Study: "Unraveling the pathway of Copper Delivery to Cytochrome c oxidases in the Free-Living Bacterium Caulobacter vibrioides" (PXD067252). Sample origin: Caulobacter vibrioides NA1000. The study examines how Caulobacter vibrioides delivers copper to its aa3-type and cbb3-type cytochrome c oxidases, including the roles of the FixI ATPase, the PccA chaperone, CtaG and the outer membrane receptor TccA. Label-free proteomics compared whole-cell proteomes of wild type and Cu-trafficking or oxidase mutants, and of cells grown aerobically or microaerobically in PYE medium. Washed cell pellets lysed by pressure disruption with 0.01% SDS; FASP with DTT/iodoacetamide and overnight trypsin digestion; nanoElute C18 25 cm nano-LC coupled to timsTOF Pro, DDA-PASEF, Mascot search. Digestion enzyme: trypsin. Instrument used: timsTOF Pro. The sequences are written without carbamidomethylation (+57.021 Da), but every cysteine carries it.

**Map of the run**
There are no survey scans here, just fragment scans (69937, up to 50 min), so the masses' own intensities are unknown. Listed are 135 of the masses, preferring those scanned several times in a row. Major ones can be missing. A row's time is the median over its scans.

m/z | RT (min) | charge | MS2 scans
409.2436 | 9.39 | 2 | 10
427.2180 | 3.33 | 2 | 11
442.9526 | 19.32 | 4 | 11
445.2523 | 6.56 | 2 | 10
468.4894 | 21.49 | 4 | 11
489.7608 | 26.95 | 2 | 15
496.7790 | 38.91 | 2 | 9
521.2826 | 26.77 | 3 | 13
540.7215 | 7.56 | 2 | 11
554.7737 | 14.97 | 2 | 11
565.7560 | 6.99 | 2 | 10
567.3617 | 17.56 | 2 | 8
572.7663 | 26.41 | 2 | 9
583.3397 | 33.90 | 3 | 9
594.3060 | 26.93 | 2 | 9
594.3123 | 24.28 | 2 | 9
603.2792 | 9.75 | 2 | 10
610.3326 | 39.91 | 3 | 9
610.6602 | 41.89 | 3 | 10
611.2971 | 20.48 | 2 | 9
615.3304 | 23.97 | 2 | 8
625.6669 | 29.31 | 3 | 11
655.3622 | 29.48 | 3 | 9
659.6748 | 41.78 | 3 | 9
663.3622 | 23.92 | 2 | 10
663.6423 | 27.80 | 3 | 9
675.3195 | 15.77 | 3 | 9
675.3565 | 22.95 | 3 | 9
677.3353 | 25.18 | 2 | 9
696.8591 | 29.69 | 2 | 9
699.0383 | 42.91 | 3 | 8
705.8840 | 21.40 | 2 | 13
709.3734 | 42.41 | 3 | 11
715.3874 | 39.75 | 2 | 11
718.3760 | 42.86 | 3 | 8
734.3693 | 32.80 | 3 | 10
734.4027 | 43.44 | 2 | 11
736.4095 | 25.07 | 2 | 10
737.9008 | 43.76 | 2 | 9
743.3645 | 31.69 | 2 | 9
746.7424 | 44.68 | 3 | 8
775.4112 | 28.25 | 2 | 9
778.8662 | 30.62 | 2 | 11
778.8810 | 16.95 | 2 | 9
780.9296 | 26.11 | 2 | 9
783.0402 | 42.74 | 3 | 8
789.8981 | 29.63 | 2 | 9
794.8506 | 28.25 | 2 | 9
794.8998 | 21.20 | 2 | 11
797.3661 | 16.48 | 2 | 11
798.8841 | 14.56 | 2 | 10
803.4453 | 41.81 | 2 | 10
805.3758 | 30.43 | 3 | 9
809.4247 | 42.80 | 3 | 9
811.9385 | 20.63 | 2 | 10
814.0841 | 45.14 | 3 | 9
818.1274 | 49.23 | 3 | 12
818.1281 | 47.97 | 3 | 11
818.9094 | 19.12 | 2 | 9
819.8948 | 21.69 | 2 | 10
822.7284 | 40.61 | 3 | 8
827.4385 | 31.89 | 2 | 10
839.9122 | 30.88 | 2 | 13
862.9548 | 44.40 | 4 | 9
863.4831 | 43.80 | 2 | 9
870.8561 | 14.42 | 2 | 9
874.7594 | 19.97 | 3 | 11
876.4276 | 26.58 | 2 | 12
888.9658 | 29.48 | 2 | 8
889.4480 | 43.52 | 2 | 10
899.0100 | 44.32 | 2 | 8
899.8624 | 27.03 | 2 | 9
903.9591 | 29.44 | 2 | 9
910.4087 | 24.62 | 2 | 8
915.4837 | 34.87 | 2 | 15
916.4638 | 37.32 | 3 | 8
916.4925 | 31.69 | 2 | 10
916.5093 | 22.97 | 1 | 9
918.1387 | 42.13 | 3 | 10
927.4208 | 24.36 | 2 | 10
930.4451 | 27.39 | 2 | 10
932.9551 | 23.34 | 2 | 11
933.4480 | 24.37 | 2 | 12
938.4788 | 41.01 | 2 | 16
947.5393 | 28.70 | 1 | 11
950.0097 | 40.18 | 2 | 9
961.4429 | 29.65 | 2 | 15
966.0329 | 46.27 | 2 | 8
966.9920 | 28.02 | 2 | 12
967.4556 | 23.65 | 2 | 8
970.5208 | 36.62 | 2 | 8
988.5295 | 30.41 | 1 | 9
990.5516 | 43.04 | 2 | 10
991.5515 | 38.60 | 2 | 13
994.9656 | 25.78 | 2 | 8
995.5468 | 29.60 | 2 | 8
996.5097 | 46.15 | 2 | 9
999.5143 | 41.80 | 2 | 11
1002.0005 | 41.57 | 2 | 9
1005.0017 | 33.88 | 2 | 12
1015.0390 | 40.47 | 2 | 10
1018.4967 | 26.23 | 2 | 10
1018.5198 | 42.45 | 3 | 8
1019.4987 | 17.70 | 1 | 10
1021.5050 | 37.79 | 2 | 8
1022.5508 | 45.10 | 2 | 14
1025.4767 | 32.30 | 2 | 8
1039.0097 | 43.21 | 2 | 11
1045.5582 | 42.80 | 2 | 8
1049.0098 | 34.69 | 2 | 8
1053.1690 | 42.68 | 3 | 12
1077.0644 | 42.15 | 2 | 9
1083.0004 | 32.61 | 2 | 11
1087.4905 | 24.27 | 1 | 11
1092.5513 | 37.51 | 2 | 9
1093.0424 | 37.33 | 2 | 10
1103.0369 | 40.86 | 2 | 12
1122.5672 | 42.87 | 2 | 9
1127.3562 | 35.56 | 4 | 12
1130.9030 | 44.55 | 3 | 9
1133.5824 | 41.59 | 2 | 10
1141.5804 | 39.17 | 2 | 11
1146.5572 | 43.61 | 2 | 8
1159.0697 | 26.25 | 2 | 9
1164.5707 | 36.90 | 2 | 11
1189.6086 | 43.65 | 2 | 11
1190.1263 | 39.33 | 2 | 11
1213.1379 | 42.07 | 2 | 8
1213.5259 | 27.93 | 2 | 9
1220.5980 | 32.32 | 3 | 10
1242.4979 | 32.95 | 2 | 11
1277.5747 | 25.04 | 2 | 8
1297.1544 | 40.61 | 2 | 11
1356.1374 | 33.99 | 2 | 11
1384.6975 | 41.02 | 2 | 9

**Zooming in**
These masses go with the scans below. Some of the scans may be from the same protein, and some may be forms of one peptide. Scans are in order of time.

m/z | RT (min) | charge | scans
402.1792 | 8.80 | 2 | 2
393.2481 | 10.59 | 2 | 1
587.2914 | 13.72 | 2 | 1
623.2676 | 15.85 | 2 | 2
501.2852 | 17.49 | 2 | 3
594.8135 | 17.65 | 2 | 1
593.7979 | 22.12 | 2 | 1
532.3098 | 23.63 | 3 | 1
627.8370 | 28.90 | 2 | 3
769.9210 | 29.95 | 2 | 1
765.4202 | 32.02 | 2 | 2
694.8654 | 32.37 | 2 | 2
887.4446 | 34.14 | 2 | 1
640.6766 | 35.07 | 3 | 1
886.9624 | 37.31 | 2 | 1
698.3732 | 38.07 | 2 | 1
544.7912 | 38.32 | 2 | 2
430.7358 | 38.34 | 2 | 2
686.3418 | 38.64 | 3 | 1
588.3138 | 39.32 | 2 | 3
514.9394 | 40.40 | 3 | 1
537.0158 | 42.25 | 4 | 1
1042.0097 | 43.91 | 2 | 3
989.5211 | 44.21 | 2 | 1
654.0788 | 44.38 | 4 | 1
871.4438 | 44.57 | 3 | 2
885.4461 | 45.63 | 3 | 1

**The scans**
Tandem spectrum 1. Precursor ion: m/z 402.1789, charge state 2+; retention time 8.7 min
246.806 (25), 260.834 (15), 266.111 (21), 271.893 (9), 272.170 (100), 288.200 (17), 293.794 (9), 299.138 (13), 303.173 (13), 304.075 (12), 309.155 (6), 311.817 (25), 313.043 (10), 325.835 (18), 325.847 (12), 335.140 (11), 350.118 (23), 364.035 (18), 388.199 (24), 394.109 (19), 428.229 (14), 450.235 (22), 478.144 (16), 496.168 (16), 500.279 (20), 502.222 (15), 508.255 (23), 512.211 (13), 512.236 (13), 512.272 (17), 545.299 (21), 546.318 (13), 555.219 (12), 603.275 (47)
ID: EATDDPR (prob. 95%)
Protein: Flagellar assembly protein FliX (fliX, O32348)
Ions assigned:
246.806 25 none
260.834 15 none
266.111 21 none
271.893 9 none
272.170 100 y2
288.200 17 none
293.794 9 none
299.138 13 none
303.173 13 none
304.075 12 none
309.155 6 none
311.817 25 none
313.043 10 none
325.835 18 none
325.847 12 none
335.140 11 none
350.118 23 none
364.035 18 none
388.199 24 none
394.109 19 none
428.229 14 none
450.235 22 none
478.144 16 none
496.168 16 none
500.279 20 none
502.222 15 y4
508.255 23 none
512.211 13 none
512.236 13 none
512.272 17 none
545.299 21 none
546.318 13 none
555.219 12 none
603.275 47 y5

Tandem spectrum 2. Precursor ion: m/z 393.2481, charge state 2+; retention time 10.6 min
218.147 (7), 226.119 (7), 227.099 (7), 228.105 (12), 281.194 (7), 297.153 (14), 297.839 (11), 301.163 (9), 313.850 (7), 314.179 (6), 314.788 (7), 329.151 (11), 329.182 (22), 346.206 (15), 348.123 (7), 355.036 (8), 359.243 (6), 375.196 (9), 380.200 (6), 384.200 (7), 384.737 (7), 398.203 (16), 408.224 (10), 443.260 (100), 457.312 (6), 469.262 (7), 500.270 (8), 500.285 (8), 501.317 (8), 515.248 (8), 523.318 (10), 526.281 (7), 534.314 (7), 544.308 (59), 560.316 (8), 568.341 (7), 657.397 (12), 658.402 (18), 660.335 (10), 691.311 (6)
ID: KITPQAK (prob. 99%)
Protein: TonB-dependent outer membrane receptor (CCNA_02792, A0A0H3CBJ1)
Ions assigned:
218.147 7 y2
226.119 7 int. PQ
227.099 7 none
228.105 12 none
281.194 7 none
297.153 14 int. PQA
297.839 11 none
301.163 9 none
313.850 7 none
314.179 6 none
314.788 7 none
329.151 11 none
329.182 22 y3-17
346.206 15 y3
348.123 7 none
355.036 8 none
359.243 6 none
375.196 9 none
380.200 6 none
384.200 7 none
384.737 7 precursor-17^2+
398.203 16 int. TPQA
408.224 10 none
443.260 100 y4
457.312 6 none
469.262 7 none
500.270 8 none
500.285 8 none
501.317 8 none
515.248 8 none
523.318 10 none
526.281 7 none
534.314 7 none
544.308 59 y5
560.316 8 none
568.341 7 b5
657.397 12 y6
658.402 18 none
660.335 10 none
691.311 6 none

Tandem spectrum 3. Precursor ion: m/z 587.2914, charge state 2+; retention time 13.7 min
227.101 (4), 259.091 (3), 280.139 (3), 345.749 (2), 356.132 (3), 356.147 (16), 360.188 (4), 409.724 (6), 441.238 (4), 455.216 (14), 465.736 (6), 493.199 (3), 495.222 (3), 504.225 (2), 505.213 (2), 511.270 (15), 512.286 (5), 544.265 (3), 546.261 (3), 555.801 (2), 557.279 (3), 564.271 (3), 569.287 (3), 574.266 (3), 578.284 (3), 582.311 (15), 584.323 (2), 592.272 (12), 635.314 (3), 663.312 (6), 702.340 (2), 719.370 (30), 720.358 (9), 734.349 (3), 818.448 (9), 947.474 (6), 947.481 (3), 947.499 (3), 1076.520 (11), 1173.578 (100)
ID: unknown

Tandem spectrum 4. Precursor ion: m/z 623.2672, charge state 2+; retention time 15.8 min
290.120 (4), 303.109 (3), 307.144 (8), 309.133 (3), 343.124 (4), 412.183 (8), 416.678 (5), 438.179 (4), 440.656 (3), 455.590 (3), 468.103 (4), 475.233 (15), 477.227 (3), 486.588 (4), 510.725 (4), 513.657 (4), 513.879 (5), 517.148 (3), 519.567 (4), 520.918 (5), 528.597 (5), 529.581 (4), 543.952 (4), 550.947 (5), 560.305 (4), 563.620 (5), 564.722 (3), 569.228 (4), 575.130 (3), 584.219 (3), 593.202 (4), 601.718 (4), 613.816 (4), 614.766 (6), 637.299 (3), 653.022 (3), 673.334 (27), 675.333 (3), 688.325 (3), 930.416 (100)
ID: EGEPCPTPACK (prob. 90%)
Protein: Formamidopyrimidine-DNA glycosylase (mutM, B8GVY4)
Ions assigned:
290.120 4 y2-17
303.109 3 none
307.144 8 y2
309.133 3 none
343.124 4 none
412.183 8 none
416.678 5 none
438.179 4 none
440.656 3 none
455.590 3 none
468.103 4 none
475.233 15 y4
477.227 3 none
486.588 4 none
510.725 4 none
513.657 4 none
513.879 5 none
517.148 3 none
519.567 4 none
520.918 5 none
528.597 5 none
529.581 4 none
543.952 4 none
550.947 5 none
560.305 4 none
563.620 5 none
564.722 3 none
569.228 4 none
575.130 3 none
584.219 3 none
593.202 4 none
601.718 4 none
613.816 4 none
614.766 6 none
637.299 3 none
653.022 3 none
673.334 27 y6
675.333 3 none
688.325 3 none
930.416 100 y8

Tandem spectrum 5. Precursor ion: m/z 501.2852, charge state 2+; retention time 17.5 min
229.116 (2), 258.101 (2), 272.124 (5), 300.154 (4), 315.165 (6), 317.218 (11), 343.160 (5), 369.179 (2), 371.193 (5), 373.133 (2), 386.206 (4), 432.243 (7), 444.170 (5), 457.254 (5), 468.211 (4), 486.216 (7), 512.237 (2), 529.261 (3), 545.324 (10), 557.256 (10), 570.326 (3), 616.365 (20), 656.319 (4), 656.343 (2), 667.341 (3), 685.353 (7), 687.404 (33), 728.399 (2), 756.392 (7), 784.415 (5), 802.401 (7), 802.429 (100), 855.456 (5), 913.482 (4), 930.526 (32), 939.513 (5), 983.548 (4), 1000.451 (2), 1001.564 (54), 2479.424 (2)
ID: AKDAALDAVK (prob. 99%)
Protein: DUF883 domain-containing protein (CCNA_03579, A0A0H3CDR1)
Ions assigned:
229.116 2 none
258.101 2 none
272.124 5 none
300.154 4 int. ALD
315.165 6 b3
317.218 11 y3
343.160 5 none
369.179 2 b4-17
371.193 5 int. DAAL
373.133 2 none
386.206 4 b4
432.243 7 y4
444.170 5 none
457.254 5 y9-17^2+
468.211 4 none
486.216 7 none
512.237 2 none
529.261 3 none
545.324 10 y5
557.256 10 none
570.326 3 b6
616.365 20 y6
656.319 4 none
656.343 2 none
667.341 3 b7-18
685.353 7 b7
687.404 33 y7
728.399 2 none
756.392 7 b8
784.415 5 y8-18
802.401 7 none
802.429 100 y8
855.456 5 b9
913.482 4 y9-17
930.526 32 y9
939.513 5 none
983.548 4 none
1000.451 2 none
1001.564 54 precursor
2479.424 2 none

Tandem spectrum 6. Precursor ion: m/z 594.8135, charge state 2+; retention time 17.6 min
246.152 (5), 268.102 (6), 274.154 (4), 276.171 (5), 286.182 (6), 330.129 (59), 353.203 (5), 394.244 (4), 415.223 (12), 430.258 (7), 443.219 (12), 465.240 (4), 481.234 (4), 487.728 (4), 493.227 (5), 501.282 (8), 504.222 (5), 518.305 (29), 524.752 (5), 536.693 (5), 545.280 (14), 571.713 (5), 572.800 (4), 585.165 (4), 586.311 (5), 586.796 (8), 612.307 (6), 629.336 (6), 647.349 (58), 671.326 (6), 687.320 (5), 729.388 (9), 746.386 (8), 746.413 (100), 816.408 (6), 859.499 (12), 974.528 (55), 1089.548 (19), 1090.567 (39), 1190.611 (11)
ID: VDDIVENTKR (prob. 99%)
Protein: DUF883 domain-containing protein (CCNA_03579, A0A0H3CDR1)
Ions assigned:
246.152 5 none
268.102 6 none
274.154 4 none
276.171 5 none
286.182 6 none
330.129 59 b3
353.203 5 none
394.244 4 none
415.223 12 none
430.258 7 y7^2+
443.219 12 b4
465.240 4 none
481.234 4 none
487.728 4 none
493.227 5 none
501.282 8 y4-17
504.222 5 none
518.305 29 y4
524.752 5 none
536.693 5 none
545.280 14 y9^2+
571.713 5 none
572.800 4 none
585.165 4 none
586.311 5 none
586.796 8 none
612.307 6 none
629.336 6 y5-18
647.349 58 y5
671.326 6 b6
687.320 5 none
729.388 9 y6-17
746.386 8 none
746.413 100 y6
816.408 6 none
859.499 12 y7
974.528 55 y8
1089.548 19 y9
1090.567 39 none
1190.611 11 none

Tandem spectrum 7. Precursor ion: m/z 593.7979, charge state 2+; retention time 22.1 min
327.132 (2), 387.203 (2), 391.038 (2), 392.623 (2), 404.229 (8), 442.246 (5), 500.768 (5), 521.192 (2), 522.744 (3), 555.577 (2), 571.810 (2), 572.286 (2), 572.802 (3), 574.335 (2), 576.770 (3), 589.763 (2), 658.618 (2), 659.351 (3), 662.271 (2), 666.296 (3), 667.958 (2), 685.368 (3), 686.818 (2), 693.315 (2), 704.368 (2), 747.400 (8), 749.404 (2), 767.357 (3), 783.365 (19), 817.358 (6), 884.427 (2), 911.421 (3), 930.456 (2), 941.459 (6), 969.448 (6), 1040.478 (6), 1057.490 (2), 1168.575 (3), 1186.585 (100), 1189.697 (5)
ID: GEVREPDWAK (prob. 99%)
Protein: TsaA-like domain-containing protein (CCNA_00119, A0A0H3C592)
Ions assigned:
327.132 2 none
387.203 2 y3-17
391.038 2 none
392.623 2 none
404.229 8 y3
442.246 5 b4
500.768 5 y8^2+
521.192 2 none
522.744 3 none
555.577 2 none
571.810 2 none
572.286 2 none
572.802 3 none
574.335 2 none
576.770 3 none
589.763 2 none
658.618 2 none
659.351 3 none
662.271 2 none
666.296 3 none
667.958 2 none
685.368 3 none
686.818 2 none
693.315 2 none
704.368 2 none
747.400 8 none
749.404 2 none
767.357 3 none
783.365 19 b7
817.358 6 none
884.427 2 y7-17
911.421 3 none
930.456 2 none
941.459 6 none
969.448 6 b8
1040.478 6 b9
1057.490 2 none
1168.575 3 none
1186.585 100 precursor
1189.697 5 none

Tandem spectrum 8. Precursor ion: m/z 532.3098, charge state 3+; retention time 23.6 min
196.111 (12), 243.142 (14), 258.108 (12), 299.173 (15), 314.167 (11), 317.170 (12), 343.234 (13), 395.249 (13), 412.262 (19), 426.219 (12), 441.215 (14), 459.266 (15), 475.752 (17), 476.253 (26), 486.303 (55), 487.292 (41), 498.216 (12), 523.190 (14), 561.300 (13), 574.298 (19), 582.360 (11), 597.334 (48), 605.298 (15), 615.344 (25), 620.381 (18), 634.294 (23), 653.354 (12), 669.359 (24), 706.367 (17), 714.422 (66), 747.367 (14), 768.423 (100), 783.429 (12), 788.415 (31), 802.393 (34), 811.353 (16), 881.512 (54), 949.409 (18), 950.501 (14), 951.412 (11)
ID: GEAVKPSVLVEPGGKK (prob. 90%)
Protein: 1-acyl-sn-glycerol-3-phosphate acyltransferase (CCNA_01932, A0A0H3C7S4)
Ions assigned:
196.111 12 none
243.142 14 b5^2+
258.108 12 b3
299.173 15 y6-18^2+
314.167 11 none
317.170 12 none
343.234 13 none
395.249 13 none
412.262 19 none
426.219 12 none
441.215 14 none
459.266 15 none
475.752 17 none
476.253 26 none
486.303 55 y5
487.292 41 none
498.216 12 none
523.190 14 none
561.300 13 none
574.298 19 none
582.360 11 none
597.334 48 y6-18
605.298 15 none
615.344 25 y6
620.381 18 none
634.294 23 none
653.354 12 none
669.359 24 b7
706.367 17 none
714.422 66 y7
747.367 14 none
768.423 100 b8
783.429 12 none
788.415 31 none
802.393 34 none
811.353 16 none
881.512 54 b9
949.409 18 none
950.501 14 none
951.412 11 none

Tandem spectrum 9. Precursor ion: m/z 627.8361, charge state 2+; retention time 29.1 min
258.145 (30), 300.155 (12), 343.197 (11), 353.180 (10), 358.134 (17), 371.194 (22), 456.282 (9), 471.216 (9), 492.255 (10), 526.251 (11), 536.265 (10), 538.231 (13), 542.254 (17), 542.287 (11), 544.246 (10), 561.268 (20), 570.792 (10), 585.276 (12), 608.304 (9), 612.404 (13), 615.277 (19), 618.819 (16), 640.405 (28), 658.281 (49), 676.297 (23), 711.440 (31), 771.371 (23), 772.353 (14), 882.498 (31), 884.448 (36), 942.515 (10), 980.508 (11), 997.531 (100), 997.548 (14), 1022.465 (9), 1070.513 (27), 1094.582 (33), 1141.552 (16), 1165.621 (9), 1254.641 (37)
ID: KVLADIAGNDPAA (prob. 98%)
Protein: Large ribosomal subunit protein bL20 (rplT, B8H308)
Ions assigned:
258.145 30 y3
300.155 12 int. LAD
343.197 11 none
353.180 10 none
358.134 17 int. AGND
371.194 22 int. ADIA
456.282 9 none
471.216 9 none
492.255 10 none
526.251 11 none
536.265 10 none
538.231 13 none
542.254 17 none
542.287 11 none
544.246 10 none
561.268 20 none
570.792 10 none
585.276 12 none
608.304 9 none
612.404 13 a6
615.277 19 y7
618.819 16 none
640.405 28 b6
658.281 49 none
676.297 23 none
711.440 31 b7
771.371 23 none
772.353 14 none
882.498 31 b9
884.448 36 none
942.515 10 none
980.508 11 b10-17
997.531 100 b10
997.548 14 none
1022.465 9 none
1070.513 27 none
1094.582 33 b11
1141.552 16 none
1165.621 9 b12
1254.641 37 none

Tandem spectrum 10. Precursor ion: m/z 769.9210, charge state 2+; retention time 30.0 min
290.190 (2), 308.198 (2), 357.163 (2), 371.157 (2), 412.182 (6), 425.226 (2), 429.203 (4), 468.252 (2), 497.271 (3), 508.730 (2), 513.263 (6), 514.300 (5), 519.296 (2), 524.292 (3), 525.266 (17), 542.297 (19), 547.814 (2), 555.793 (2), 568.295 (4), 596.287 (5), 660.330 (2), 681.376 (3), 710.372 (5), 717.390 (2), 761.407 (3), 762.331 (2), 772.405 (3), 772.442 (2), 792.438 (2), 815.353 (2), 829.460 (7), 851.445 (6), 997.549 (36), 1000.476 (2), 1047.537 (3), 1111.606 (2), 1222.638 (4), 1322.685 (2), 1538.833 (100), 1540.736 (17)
ID: GKENLPAGPCIIAAK (prob. 90%)
Protein: 1-acyl-sn-glycerol-3-phosphate acyltransferase (CCNA_01932, A0A0H3C7S4)
Ions assigned:
290.190 2 none
308.198 2 none
357.163 2 none
371.157 2 none
412.182 6 b4-17
425.226 2 none
429.203 4 b4
468.252 2 none
497.271 3 none
508.730 2 none
513.263 6 none
514.300 5 a5
519.296 2 none
524.292 3 b5-18
525.266 17 b5-17
542.297 19 b5
547.814 2 none
555.793 2 none
568.295 4 none
596.287 5 int. PAGPCI
660.330 2 none
681.376 3 none
710.372 5 b7
717.390 2 none
761.407 3 precursor-17^2+
762.331 2 none
772.405 3 none
772.442 2 y7
792.438 2 none
815.353 2 none
829.460 7 y8
851.445 6 none
997.549 36 y10
1000.476 2 none
1047.537 3 none
1111.606 2 none
1222.638 4 none
1322.685 2 none
1538.833 100 precursor
1540.736 17 none

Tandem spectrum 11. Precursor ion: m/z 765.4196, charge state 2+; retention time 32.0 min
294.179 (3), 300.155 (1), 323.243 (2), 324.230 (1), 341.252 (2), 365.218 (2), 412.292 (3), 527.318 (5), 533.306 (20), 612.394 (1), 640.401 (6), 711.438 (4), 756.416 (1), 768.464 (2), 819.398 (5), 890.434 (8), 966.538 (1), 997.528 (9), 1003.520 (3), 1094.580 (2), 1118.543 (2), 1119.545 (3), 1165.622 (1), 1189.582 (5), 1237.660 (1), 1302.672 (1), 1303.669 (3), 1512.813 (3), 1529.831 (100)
Relative to scan 9, this peptide measures about 275.17 Da heavier. The peaks in common include scan 9's b6, b7, b10, b11 and b12. Shifted by that mass: that scan's y3 to 533.306 (y5 here), y7 to 890.434 (y9 here).
ID: KVLADIAGNDPAAFK (prob. 99%)
Protein: Large ribosomal subunit protein bL20 (rplT, B8H308)
Ions assigned:
294.179 3 y2
300.155 1 int. LAD
323.243 2 b3-18
324.230 1 b3-17
341.252 2 b3
365.218 2 y3
412.292 3 b4
527.318 5 b5
533.306 20 y5
612.394 1 none
640.401 6 b6
711.438 4 b7
756.416 1 precursor-18^2+
768.464 2 b8
819.398 5 y8
890.434 8 y9
966.538 1 none
997.528 9 b10
1003.520 3 y10
1094.580 2 b11
1118.543 2 y11
1119.545 3 none
1165.622 1 b12
1189.582 5 y12
1237.660 1 none
1302.672 1 y13
1303.669 3 none
1512.813 3 none
1529.831 100 precursor

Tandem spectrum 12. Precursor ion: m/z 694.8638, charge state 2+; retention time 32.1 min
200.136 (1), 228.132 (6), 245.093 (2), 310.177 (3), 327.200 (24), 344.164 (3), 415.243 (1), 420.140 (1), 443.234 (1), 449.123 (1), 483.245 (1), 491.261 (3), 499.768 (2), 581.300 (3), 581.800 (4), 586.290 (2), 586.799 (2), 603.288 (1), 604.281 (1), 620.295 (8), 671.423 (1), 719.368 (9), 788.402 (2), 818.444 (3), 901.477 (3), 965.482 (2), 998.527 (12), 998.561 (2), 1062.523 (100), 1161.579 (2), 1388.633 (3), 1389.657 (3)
ID: none found

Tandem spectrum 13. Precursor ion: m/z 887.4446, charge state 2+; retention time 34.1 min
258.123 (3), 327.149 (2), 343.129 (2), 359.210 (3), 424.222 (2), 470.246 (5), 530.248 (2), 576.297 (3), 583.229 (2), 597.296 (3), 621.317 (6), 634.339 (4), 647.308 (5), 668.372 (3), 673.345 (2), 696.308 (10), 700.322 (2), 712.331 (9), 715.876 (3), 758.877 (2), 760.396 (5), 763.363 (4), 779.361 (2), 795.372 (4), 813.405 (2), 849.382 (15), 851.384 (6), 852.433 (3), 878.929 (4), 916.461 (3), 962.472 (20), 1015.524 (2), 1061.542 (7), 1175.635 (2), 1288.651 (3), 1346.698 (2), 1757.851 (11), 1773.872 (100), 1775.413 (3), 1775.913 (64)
ID: AWNGGNLVISYEHSAR (prob. 90%)
Protein: TonB-dependent outer membrane receptor (CCNA_02792, A0A0H3CBJ1)
Ions assigned:
258.123 3 b2
327.149 2 none
343.129 2 none
359.210 3 none
424.222 2 none
470.246 5 y4
530.248 2 none
576.297 3 none
583.229 2 b6-17
597.296 3 none
621.317 6 none
634.339 4 none
647.308 5 none
668.372 3 none
673.345 2 y12^2+
696.308 10 b7-17
700.322 2 none
712.331 9 none
715.876 3 none
758.877 2 y14^2+
760.396 5 none
763.363 4 none
779.361 2 none
795.372 4 b8-17
813.405 2 none
849.382 15 y7
851.384 6 none
852.433 3 none
878.929 4 precursor-17^2+
916.461 3 none
962.472 20 y8
1015.524 2 none
1061.542 7 y9
1175.635 2 none
1288.651 3 y11
1346.698 2 none
1757.851 11 none
1773.872 100 precursor
1775.413 3 none
1775.913 64 none

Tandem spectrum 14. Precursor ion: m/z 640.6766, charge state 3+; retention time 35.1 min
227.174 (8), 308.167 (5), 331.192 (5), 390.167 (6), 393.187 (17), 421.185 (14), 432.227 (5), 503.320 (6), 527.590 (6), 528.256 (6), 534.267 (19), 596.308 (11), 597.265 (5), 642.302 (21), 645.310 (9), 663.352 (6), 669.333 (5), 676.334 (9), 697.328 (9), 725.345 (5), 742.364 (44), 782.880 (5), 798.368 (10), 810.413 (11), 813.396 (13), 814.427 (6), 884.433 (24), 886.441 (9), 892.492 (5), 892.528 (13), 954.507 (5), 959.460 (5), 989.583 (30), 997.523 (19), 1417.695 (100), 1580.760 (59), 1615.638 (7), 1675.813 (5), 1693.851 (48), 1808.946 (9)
ID: ILIYPEGHLAAPGEHFR (prob. 99%)
Protein: 1-acyl-sn-glycerol-3-phosphate acyltransferase (CCNA_01932, A0A0H3C7S4)
Ions assigned:
227.174 8 b2
308.167 5 none
331.192 5 none
390.167 6 int. YPE
393.187 17 none
421.185 14 int. PEGH
432.227 5 none
503.320 6 b4
527.590 6 y14^3+
528.256 6 none
534.267 19 int. PEGHL
596.308 11 y11^2+
597.265 5 none
642.302 21 none
645.310 9 y5
663.352 6 none
669.333 5 none
676.334 9 none
697.328 9 none
725.345 5 y6-17
742.364 44 y6
782.880 5 none
798.368 10 none
810.413 11 none
813.396 13 y7
814.427 6 none
884.433 24 y8
886.441 9 none
892.492 5 none
892.528 13 none
954.507 5 none
959.460 5 none
989.583 30 none
997.523 19 y9
1417.695 100 y13
1580.760 59 y14
1615.638 7 none
1675.813 5 y15-18
1693.851 48 y15
1808.946 9 none

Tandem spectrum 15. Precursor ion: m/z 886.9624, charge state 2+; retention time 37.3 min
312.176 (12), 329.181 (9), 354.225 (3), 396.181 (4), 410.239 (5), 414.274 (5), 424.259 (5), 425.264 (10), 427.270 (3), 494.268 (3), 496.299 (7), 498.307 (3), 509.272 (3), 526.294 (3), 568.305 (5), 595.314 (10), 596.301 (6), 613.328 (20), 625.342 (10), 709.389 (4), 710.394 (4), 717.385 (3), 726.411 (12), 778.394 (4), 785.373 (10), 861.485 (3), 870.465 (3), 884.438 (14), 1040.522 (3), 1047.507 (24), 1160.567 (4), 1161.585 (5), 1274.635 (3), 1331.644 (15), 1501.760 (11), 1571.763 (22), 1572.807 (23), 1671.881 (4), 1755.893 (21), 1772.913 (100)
ID: TVAGLGNIYVCEALHR (prob. 99%)
Protein: Formamidopyrimidine-DNA glycosylase (mutM, B8GVY4)
Ions assigned:
312.176 12 y2
329.181 9 b4
354.225 3 none
396.181 4 none
410.239 5 none
414.274 5 none
424.259 5 b5-18
425.264 10 y3
427.270 3 none
494.268 3 none
496.299 7 y4
498.307 3 none
509.272 3 none
526.294 3 none
568.305 5 none
595.314 10 b7-18
596.301 6 b7-17
613.328 20 b7
625.342 10 y5
709.389 4 b8-17
710.394 4 none
717.385 3 none
726.411 12 b8
778.394 4 y14-17^2+
785.373 10 y6
861.485 3 none
870.465 3 none
884.438 14 y7
1040.522 3 none
1047.507 24 y8
1160.567 4 y9
1161.585 5 none
1274.635 3 y10
1331.644 15 y11
1501.760 11 y13
1571.763 22 none
1572.807 23 y14
1671.881 4 y15
1755.893 21 none
1772.913 100 precursor

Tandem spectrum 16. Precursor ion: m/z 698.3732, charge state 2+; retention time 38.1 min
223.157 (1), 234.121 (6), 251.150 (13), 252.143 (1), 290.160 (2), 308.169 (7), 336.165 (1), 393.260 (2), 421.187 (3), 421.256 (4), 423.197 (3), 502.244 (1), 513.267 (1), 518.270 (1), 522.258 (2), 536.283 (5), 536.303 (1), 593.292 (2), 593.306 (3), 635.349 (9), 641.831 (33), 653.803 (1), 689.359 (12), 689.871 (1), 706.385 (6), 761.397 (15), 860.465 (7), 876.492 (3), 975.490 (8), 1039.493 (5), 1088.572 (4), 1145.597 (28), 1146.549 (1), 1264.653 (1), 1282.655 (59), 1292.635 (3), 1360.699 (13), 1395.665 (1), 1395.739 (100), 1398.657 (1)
ID: IHGLDVAGIVMDR (prob. 99%)
Protein: Large ribosomal subunit protein bL20 (rplT, B8H308)
Ions assigned:
223.157 1 a2
234.121 6 none
251.150 13 b2
252.143 1 none
290.160 2 b3-18
308.169 7 b3
336.165 1 none
393.260 2 a4
421.187 3 y3
421.256 4 b4
423.197 3 int. HGLD
502.244 1 y4-18
513.267 1 none
518.270 1 b5-18
522.258 2 none
536.283 5 b5
536.303 1 none
593.292 2 none
593.306 3 none
635.349 9 b6
641.831 33 y12^2+
653.803 1 none
689.359 12 none
689.871 1 none
706.385 6 b7
761.397 15 y7
860.465 7 y8
876.492 3 b9
975.490 8 y9
1039.493 5 none
1088.572 4 y10
1145.597 28 y11
1146.549 1 none
1264.653 1 y12-18
1282.655 59 y12
1292.635 3 none
1360.699 13 none
1395.665 1 none
1395.739 100 precursor
1398.657 1 none

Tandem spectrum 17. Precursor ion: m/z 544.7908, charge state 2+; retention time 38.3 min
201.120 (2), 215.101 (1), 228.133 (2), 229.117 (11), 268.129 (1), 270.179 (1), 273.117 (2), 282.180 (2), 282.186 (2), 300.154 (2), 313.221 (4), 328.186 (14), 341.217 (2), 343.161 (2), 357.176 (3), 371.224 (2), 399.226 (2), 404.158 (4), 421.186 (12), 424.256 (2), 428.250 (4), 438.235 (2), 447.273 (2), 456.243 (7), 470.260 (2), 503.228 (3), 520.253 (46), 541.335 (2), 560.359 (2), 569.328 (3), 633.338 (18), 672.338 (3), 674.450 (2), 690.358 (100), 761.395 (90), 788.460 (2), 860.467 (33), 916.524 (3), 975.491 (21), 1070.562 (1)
Relative to scan 16, the neutral mass is about 307.16 Da lighter. Recurring here: scan 16's y3, y7, y8 and y9. Moved by the same mass: that scan's b5 to 229.117 (b2 here), b6 to 328.186 (b3 here), b7 to 399.226 (b4 here), b9 to 569.328 (b6 here).
ID: LDVAGIVMDR (prob. 99%)
Protein: Large ribosomal subunit protein bL20 (rplT, B8H308)
Ions assigned:
201.120 2 a2
215.101 1 int. DV
228.133 2 int. VAG
229.117 11 b2
268.129 1 none
270.179 1 int. GIV
273.117 2 y2-17
282.180 2 none
282.186 2 none
300.154 2 none
313.221 4 none
328.186 14 b3
341.217 2 int. VAGI
343.161 2 int. DVAG
357.176 3 none
371.224 2 none
399.226 2 b4
404.158 4 y3-17
421.186 12 y3
424.256 2 none
428.250 4 a5
438.235 2 b5-18
447.273 2 none
456.243 7 b5
470.260 2 none
503.228 3 y4-17
520.253 46 y4
541.335 2 a6
560.359 2 none
569.328 3 b6
633.338 18 y5
672.338 3 none
674.450 2 none
690.358 100 y6
761.395 90 y7
788.460 2 none
860.467 33 y8
916.524 3 none
975.491 21 y9
1070.562 1 none

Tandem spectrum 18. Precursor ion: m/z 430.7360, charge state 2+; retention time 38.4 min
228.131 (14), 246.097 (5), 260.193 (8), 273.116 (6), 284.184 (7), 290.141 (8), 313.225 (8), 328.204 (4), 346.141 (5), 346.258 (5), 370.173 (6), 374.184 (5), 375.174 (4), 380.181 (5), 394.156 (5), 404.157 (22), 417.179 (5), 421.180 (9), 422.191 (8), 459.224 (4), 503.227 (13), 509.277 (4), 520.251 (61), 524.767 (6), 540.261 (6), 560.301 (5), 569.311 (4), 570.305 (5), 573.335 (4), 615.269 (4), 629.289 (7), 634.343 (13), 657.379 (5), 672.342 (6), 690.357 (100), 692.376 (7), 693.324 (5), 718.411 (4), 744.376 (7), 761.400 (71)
Against scan 17, the neutral mass is about 228.11 Da lighter. Shared peaks include scan 17's y3, y4, y6 and y7. Moved by the same mass: scan 17's b5 to 228.131 (b3 here).
ID: VAGIVMDR (prob. 99%)
Protein: Large ribosomal subunit protein bL20 (rplT, B8H308)
Ions assigned:
228.131 14 b3
246.097 5 none
260.193 8 none
273.116 6 y2-17
284.184 7 none
290.141 8 y2
313.225 8 none
328.204 4 none
346.141 5 int. VMD
346.258 5 none
370.173 6 none
374.184 5 none
375.174 4 none
380.181 5 none
394.156 5 none
404.157 22 y3-17
417.179 5 none
421.180 9 y3
422.191 8 none
459.224 4 int. IVMD
503.227 13 y4-17
509.277 4 none
520.251 61 y4
524.767 6 none
540.261 6 none
560.301 5 none
569.311 4 none
570.305 5 none
573.335 4 none
615.269 4 none
629.289 7 none
634.343 13 none
657.379 5 none
672.342 6 y6-18
690.357 100 y6
692.376 7 none
693.324 5 none
718.411 4 none
744.376 7 y7-17
761.400 71 y7

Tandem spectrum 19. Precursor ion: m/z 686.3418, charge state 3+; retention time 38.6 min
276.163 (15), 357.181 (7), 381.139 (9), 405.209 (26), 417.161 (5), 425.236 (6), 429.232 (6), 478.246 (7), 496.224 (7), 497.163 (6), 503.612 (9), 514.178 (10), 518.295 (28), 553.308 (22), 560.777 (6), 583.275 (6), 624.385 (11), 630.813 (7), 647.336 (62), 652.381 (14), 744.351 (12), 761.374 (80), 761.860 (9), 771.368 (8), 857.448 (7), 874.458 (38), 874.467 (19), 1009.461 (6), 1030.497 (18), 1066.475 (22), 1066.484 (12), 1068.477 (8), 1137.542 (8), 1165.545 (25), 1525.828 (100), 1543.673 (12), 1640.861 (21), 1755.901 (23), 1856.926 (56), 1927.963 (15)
Compared with scan 1, the neutral mass is about 1253.66 Da heavier. Shifted by that mass: that scan's y2 to 1525.828 (y13 here), y4 to 1755.901 (y15 here), y5 to 1856.926 (y16 here).
ID: EATDDPRLEGVLNEIETR (prob. 99%)
Protein: Flagellar assembly protein FliX (fliX, O32348)
Ions assigned:
276.163 15 y2
357.181 7 none
381.139 9 none
405.209 26 y3
417.161 5 b4
425.236 6 none
429.232 6 none
478.246 7 none
496.224 7 none
497.163 6 none
503.612 9 none
514.178 10 b5-18
518.295 28 y4
553.308 22 int. PRLEG
560.777 6 none
583.275 6 b11-18^2+
624.385 11 none
630.813 7 none
647.336 62 y5
652.381 14 int. PRLEGV
744.351 12 y6-17
761.374 80 y6
761.860 9 b14-17^2+
771.368 8 none
857.448 7 y7-17
874.458 38 none
874.467 19 y7
1009.461 6 b9-18
1030.497 18 none
1066.475 22 none
1066.484 12 b10-18
1068.477 8 none
1137.542 8 none
1165.545 25 b11-18
1525.828 100 y13
1543.673 12 none
1640.861 21 y14
1755.901 23 y15
1856.926 56 y16
1927.963 15 y17

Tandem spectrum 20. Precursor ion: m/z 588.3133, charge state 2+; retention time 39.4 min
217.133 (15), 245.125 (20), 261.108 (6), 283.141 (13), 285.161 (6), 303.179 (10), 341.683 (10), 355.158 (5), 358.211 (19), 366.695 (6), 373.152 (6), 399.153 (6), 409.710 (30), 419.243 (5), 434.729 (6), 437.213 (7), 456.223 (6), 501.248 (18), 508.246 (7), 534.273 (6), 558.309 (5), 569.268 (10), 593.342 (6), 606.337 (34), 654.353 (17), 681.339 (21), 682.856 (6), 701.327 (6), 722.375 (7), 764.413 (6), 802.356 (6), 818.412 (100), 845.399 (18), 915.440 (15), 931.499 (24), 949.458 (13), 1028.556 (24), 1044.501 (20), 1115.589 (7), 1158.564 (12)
ID: FPLPDGFVQR (prob. 99%)
Protein: Formamidopyrimidine-DNA glycosylase (mutM, B8GVY4)
Ions assigned:
217.133 15 a2
245.125 20 b2
261.108 6 none
283.141 13 none
285.161 6 none
303.179 10 y2
341.683 10 none
355.158 5 none
358.211 19 b3
366.695 6 none
373.152 6 none
399.153 6 none
409.710 30 y7^2+
419.243 5 none
434.729 6 none
437.213 7 none
456.223 6 none
501.248 18 none
508.246 7 none
534.273 6 none
558.309 5 none
569.268 10 none
593.342 6 none
606.337 34 y5
654.353 17 none
681.339 21 none
682.856 6 none
701.327 6 none
722.375 7 none
764.413 6 none
802.356 6 none
818.412 100 y7
845.399 18 none
915.440 15 none
931.499 24 y8
949.458 13 none
1028.556 24 y9
1044.501 20 none
1115.589 7 none
1158.564 12 none

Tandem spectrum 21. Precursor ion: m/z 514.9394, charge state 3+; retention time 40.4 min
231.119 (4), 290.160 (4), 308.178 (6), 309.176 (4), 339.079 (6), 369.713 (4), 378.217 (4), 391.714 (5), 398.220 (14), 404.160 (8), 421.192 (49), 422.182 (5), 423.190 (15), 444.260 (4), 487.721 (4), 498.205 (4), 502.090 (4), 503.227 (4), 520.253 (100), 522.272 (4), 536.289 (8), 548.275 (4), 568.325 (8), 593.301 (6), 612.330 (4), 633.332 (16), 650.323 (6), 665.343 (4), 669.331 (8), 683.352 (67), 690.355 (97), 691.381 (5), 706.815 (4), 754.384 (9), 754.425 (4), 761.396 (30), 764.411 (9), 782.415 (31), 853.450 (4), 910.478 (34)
Relative to scan 16, this peptide measures about 147.06 Da heavier. The peaks in common include that scan's y3 and y7. Shifted by that mass: that scan's b2 to 398.220 (b3 here), b4 to 568.325 (b5 here), b5 to 683.352 (b6 here), b6 to 782.415 (b7 here), b7 to 853.450 (b8 here).
ID: FIHGLDVAGIVMDR (prob. 99%)
Protein: Large ribosomal subunit protein bL20 (rplT, B8H308)
Ions assigned:
231.119 4 none
290.160 4 none
308.178 6 none
309.176 4 none
339.079 6 none
369.713 4 none
378.217 4 none
391.714 5 b7^2+
398.220 14 b3
404.160 8 y3-17
421.192 49 y3
422.182 5 none
423.190 15 none
444.260 4 none
487.721 4 none
498.205 4 none
502.090 4 none
503.227 4 y4-17
520.253 100 y4
522.272 4 none
536.289 8 y10-17^2+
548.275 4 none
568.325 8 b5
593.301 6 none
612.330 4 none
633.332 16 y5
650.323 6 none
665.343 4 b6-18
669.331 8 none
683.352 67 b6
690.355 97 y6
691.381 5 none
706.815 4 none
754.384 9 none
754.425 4 a7
761.396 30 y7
764.411 9 b7-18
782.415 31 b7
853.450 4 b8
910.478 34 b9

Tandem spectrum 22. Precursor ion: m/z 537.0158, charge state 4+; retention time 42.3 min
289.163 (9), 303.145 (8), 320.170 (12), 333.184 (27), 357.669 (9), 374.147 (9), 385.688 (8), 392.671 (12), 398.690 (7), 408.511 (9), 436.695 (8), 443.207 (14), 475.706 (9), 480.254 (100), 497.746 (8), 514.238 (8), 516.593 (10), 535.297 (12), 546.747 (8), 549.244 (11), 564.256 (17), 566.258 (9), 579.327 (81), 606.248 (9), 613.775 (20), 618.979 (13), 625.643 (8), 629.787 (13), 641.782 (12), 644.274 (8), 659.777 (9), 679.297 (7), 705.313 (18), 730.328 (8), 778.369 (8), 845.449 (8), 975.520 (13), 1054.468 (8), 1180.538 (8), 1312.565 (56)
ID: none found

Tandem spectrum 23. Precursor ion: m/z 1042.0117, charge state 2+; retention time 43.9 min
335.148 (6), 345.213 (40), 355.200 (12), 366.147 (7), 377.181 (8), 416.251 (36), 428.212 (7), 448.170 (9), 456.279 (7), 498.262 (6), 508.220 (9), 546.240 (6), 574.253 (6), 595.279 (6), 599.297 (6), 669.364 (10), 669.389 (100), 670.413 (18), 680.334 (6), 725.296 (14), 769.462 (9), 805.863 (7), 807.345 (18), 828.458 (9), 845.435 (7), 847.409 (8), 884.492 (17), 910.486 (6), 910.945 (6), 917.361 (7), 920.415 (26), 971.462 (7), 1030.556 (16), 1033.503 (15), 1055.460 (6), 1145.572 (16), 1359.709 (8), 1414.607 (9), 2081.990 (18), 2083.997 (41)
ID: AAFSMTDTIDFDVPGVAPTK (prob. 90%)
Protein: Uncharacterized protein (CCNA_00585, A0A0H3C788)
Ions assigned:
335.148 6 none
345.213 40 y3
355.200 12 none
366.147 7 int. FSM
377.181 8 b4
416.251 36 y4
428.212 7 none
448.170 9 none
456.279 7 none
498.262 6 none
508.220 9 b5
546.240 6 none
574.253 6 none
595.279 6 none
599.297 6 none
669.364 10 none
669.389 100 y7
670.413 18 none
680.334 6 none
725.296 14 none
769.462 9 none
805.863 7 none
807.345 18 b8-18
828.458 9 none
845.435 7 none
847.409 8 none
884.492 17 none
910.486 6 none
910.945 6 none
917.361 7 none
920.415 26 b9-18
971.462 7 none
1030.556 16 y10
1033.503 15 precursor-17^2+
1055.460 6 none
1145.572 16 y11
1359.709 8 y13
1414.607 9 b13
2081.990 18 none
2083.997 41 none

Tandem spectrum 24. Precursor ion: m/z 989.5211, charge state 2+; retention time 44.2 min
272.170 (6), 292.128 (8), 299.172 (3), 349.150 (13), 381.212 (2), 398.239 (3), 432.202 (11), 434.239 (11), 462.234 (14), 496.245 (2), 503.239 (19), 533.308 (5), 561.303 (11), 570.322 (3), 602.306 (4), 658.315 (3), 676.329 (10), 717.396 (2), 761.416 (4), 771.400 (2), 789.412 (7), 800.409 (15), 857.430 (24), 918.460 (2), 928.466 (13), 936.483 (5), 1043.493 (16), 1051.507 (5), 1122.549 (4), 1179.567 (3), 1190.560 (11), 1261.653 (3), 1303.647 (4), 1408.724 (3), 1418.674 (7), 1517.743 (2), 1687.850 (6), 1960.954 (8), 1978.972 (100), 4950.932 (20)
ID: SLAQGIFPAQSYAAIIDGR (prob. 60%)
Protein: TonB-dependent outer membrane receptor (CCNA_02792, A0A0H3CBJ1), if the peptide is right
Ions assigned:
272.170 6 none
292.128 8 none
299.172 3 none
349.150 13 none
381.212 2 none
398.239 3 none
432.202 11 none
434.239 11 none
462.234 14 none
496.245 2 none
503.239 19 none
533.308 5 none
561.303 11 none
570.322 3 b6
602.306 4 none
658.315 3 none
676.329 10 none
717.396 2 b7
761.416 4 y14^2+
771.400 2 none
789.412 7 none
800.409 15 none
857.430 24 none
918.460 2 none
928.466 13 none
936.483 5 none
1043.493 16 none
1051.507 5 none
1122.549 4 none
1179.567 3 none
1190.560 11 none
1261.653 3 y12
1303.647 4 none
1408.724 3 y13
1418.674 7 none
1517.743 2 none
1687.850 6 none
1960.954 8 none
1978.972 100 none
4950.932 20 none
Apparently also in the isolation window: YQGLVDLFDAGPTVACPR, charge 2, m/z 989.99; its peaks: y2 272.170, b2 292.128, b3 349.150, y3 432.202, b4 462.234, y4 503.239, b5 561.303, y5 602.306, b6 676.329, b7 789.412, y7 800.409, y8 857.430, y9 928.466, b8 936.483, y10 1043.493, b9 1051.507, b10 1122.549, b11 1179.567, y11 1190.560, y12 1303.647, y13 1418.674, y14 1517.743, y16 1687.850

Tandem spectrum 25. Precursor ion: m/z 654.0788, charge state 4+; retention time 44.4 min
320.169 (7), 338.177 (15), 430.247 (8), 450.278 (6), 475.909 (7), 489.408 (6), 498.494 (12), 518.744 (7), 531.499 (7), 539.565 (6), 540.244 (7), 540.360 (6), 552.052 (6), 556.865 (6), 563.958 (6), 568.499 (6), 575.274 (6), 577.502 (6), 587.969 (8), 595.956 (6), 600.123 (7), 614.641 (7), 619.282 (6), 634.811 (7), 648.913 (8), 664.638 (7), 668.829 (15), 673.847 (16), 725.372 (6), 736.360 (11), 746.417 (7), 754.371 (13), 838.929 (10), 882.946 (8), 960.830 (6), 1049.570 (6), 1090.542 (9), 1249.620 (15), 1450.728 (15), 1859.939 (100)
ID: THVN[+0.9840]SLTPSDITSAVDDIVENTKR (prob. 85%)
Protein: DUF883 domain-containing protein (CCNA_03579, A0A0H3CDR1)
Ions assigned:
320.169 7 b3-18
338.177 15 b3
430.247 8 y7^2+
450.278 6 none
475.909 7 none
489.408 6 none
498.494 12 none
518.744 7 none
531.499 7 none
539.565 6 none
540.244 7 b5
540.360 6 none
552.052 6 none
556.865 6 none
563.958 6 none
568.499 6 none
575.274 6 b11-17^2+
577.502 6 none
587.969 8 none
595.956 6 none
600.123 7 none
614.641 7 none
619.282 6 none
634.811 7 none
648.913 8 none
664.638 7 none
668.829 15 b13-18^2+
673.847 16 y12^2+
725.372 6 none
736.360 11 b7-18
746.417 7 y6
754.371 13 b7
838.929 10 none
882.946 8 none
960.830 6 none
1049.570 6 none
1090.542 9 none
1249.620 15 b12-18
1450.728 15 none
1859.939 100 y17

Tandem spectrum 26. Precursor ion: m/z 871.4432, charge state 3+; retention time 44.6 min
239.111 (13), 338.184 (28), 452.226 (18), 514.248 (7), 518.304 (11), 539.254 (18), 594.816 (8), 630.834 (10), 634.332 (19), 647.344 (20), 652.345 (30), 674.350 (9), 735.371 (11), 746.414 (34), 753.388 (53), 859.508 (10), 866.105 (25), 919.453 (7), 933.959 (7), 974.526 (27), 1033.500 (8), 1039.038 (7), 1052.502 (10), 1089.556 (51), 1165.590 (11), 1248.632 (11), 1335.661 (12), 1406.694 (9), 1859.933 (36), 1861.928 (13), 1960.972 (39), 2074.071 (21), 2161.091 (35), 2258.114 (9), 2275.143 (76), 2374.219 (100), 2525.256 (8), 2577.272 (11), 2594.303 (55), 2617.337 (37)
Compared with scan 25, this peptide measures about 0.98 Da lighter. The peaks in common include scan 25's b3, y6 and y17. Shifted by that mass: that scan's b5 to 539.254, b7 to 753.388.
ID: THVNSLTPSDITSAVDDIVENTKR (prob. 99%)
Protein: DUF883 domain-containing protein (CCNA_03579, A0A0H3CDR1)
Ions assigned:
239.111 13 b2
338.184 28 b3
452.226 18 b4
514.248 7 int. PSDIT
518.304 11 y4
539.254 18 b5
594.816 8 y10^2+
630.834 10 none
634.332 19 b6-18
647.344 20 y5
652.345 30 b6
674.350 9 none
735.371 11 b7-18
746.414 34 y6
753.388 53 b7
859.508 10 y7
866.105 25 none
919.453 7 b9-18
933.959 7 b18^2+
974.526 27 y8
1033.500 8 none
1039.038 7 none
1052.502 10 b10
1089.556 51 y9
1165.590 11 b11
1248.632 11 b12-18
1335.661 12 b13-18
1406.694 9 b14-18
1859.933 36 y17
1861.928 13 none
1960.972 39 y18
2074.071 21 y19
2161.091 35 y20
2258.114 9 y21-17
2275.143 76 y21
2374.219 100 y22
2525.256 8 none
2577.272 11 none
2594.303 55 none
2617.337 37 none

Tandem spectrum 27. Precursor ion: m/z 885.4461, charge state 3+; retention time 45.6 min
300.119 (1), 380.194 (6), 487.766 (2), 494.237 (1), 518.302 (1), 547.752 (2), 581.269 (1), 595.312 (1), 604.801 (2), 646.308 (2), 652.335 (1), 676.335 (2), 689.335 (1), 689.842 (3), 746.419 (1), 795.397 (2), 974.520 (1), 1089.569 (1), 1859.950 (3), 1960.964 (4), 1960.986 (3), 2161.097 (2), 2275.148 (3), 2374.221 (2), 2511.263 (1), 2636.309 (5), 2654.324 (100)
Relative to scan 26, this peptide measures about 42.01 Da heavier. The peaks in common include scan 26's y6, y8, y9, y17, y18, y20, y21 and y22. Shifted by that mass: scan 26's b3 to 380.194, b4 to 494.237, b5 to 581.269, b7 to 795.397.
ID: [+42.0106]-THVNSLTPSDITSAVDDIVENTKR (prob. 99%)
Protein: DUF883 domain-containing protein (CCNA_03579, A0A0H3CDR1)
Ions assigned:
300.119 1 int. PSD
380.194 6 b3
487.766 2 y8^2+
494.237 1 b4
518.302 1 y4
547.752 2 b10^2+
581.269 1 b5
595.312 1 none
604.801 2 none
646.308 2 b12-17^2+
652.335 1 none
676.335 2 b6-18
689.335 1 b13-18^2+
689.842 3 none
746.419 1 y6
795.397 2 b7
974.520 1 y8
1089.569 1 y9
1859.950 3 y17
1960.964 4 none
1960.986 3 y18
2161.097 2 y20
2275.148 3 y21
2374.221 2 y22
2511.263 1 y23
2636.309 5 none
2654.324 100 precursor

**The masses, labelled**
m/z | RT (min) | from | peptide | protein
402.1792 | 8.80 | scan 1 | EATDDPR | fliX
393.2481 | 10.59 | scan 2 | KITPQAK | TonB-dependent outer membrane receptor (A0A0H3CBJ1)
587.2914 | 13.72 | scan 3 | unknown | -
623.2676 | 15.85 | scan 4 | EGEPCPTPACK | mutM
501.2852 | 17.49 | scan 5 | AKDAALDAVK | DUF883 domain-containing protein (A0A0H3CDR1)
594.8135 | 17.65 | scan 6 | VDDIVENTKR | DUF883 domain-containing protein (A0A0H3CDR1)
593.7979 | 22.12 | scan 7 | GEVREPDWAK | TsaA-like domain-containing protein (A0A0H3C592)
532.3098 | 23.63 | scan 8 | GEAVKPSVLVEPGGKK | 1-acyl-sn-glycerol-3-phosphate acyltransferase (A0A0H3C7S4)
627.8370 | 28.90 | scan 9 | KVLADIAGNDPAA | rplT
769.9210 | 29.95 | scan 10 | GKENLPAGPCIIAAK | 1-acyl-sn-glycerol-3-phosphate acyltransferase (A0A0H3C7S4)
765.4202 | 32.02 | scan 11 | KVLADIAGNDPAAFK | rplT
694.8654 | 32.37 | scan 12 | unknown | -
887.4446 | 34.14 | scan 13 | AWNGGNLVISYEHSAR | TonB-dependent outer membrane receptor (A0A0H3CBJ1)
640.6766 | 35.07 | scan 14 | ILIYPEGHLAAPGEHFR | 1-acyl-sn-glycerol-3-phosphate acyltransferase (A0A0H3C7S4)
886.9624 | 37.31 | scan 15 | TVAGLGNIYVCEALHR | mutM
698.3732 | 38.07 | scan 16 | IHGLDVAGIVMDR | rplT
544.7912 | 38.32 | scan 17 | LDVAGIVMDR | rplT
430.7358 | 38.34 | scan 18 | VAGIVMDR | rplT
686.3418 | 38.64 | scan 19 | EATDDPRLEGVLNEIETR | fliX
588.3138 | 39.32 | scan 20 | FPLPDGFVQR | mutM
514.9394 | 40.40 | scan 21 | FIHGLDVAGIVMDR | rplT
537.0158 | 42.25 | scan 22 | unknown | -
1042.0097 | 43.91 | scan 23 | AAFSMTDTIDFDVPGVAPTK | Uncharacterized protein (A0A0H3C788)
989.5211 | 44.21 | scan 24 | SLAQGIFPAQSYAAIIDGR (uncertain) | TonB-dependent outer membrane receptor (A0A0H3CBJ1), if the peptide is right
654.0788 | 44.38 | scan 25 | THVN[+0.9840]SLTPSDITSAVDDIVENTKR | DUF883 domain-containing protein (A0A0H3CDR1)
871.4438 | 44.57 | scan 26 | THVNSLTPSDITSAVDDIVENTKR | DUF883 domain-containing protein (A0A0H3CDR1)
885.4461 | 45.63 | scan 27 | [+42.0106]-THVNSLTPSDITSAVDDIVENTKR | DUF883 domain-containing protein (A0A0H3CDR1)

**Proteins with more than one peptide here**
- Scans 1 and 19: 2 peptides of Flagellar assembly protein FliX (fliX, O32348). These scans cover residues 114-131 of its 144 residues.
- Scans 2 and 13: 2 peptides of TonB-dependent outer membrane receptor (CCNA_02792, A0A0H3CBJ1). These scans cover residues 334-349 and 908-914 of its 1028 residues. Scan 24 may belong here too.
- Scans 4, 15 and 20: 3 peptides of Formamidopyrimidine-DNA glycosylase (mutM, B8GVY4). These scans cover residues 35-44, 179-194 and 256-266 of its 287 residues.
- Scans 5, 6, 25, 26 and 27: 3 peptides of DUF883 domain-containing protein (CCNA_03579, A0A0H3CDR1). These scans cover residues 2-35 of its 102 residues.
- Scans 8, 10 and 14: 3 peptides of 1-acyl-sn-glycerol-3-phosphate acyltransferase (CCNA_01932, A0A0H3C7S4). These scans cover residues 66-80, 149-165 and 242-257 of its 272 residues.
- Scans 9, 11, 16, 17, 18 and 21: 6 peptides of Large ribosomal subunit protein bL20 (rplT, B8H308). These scans cover residues 79-107 of its 118 residues.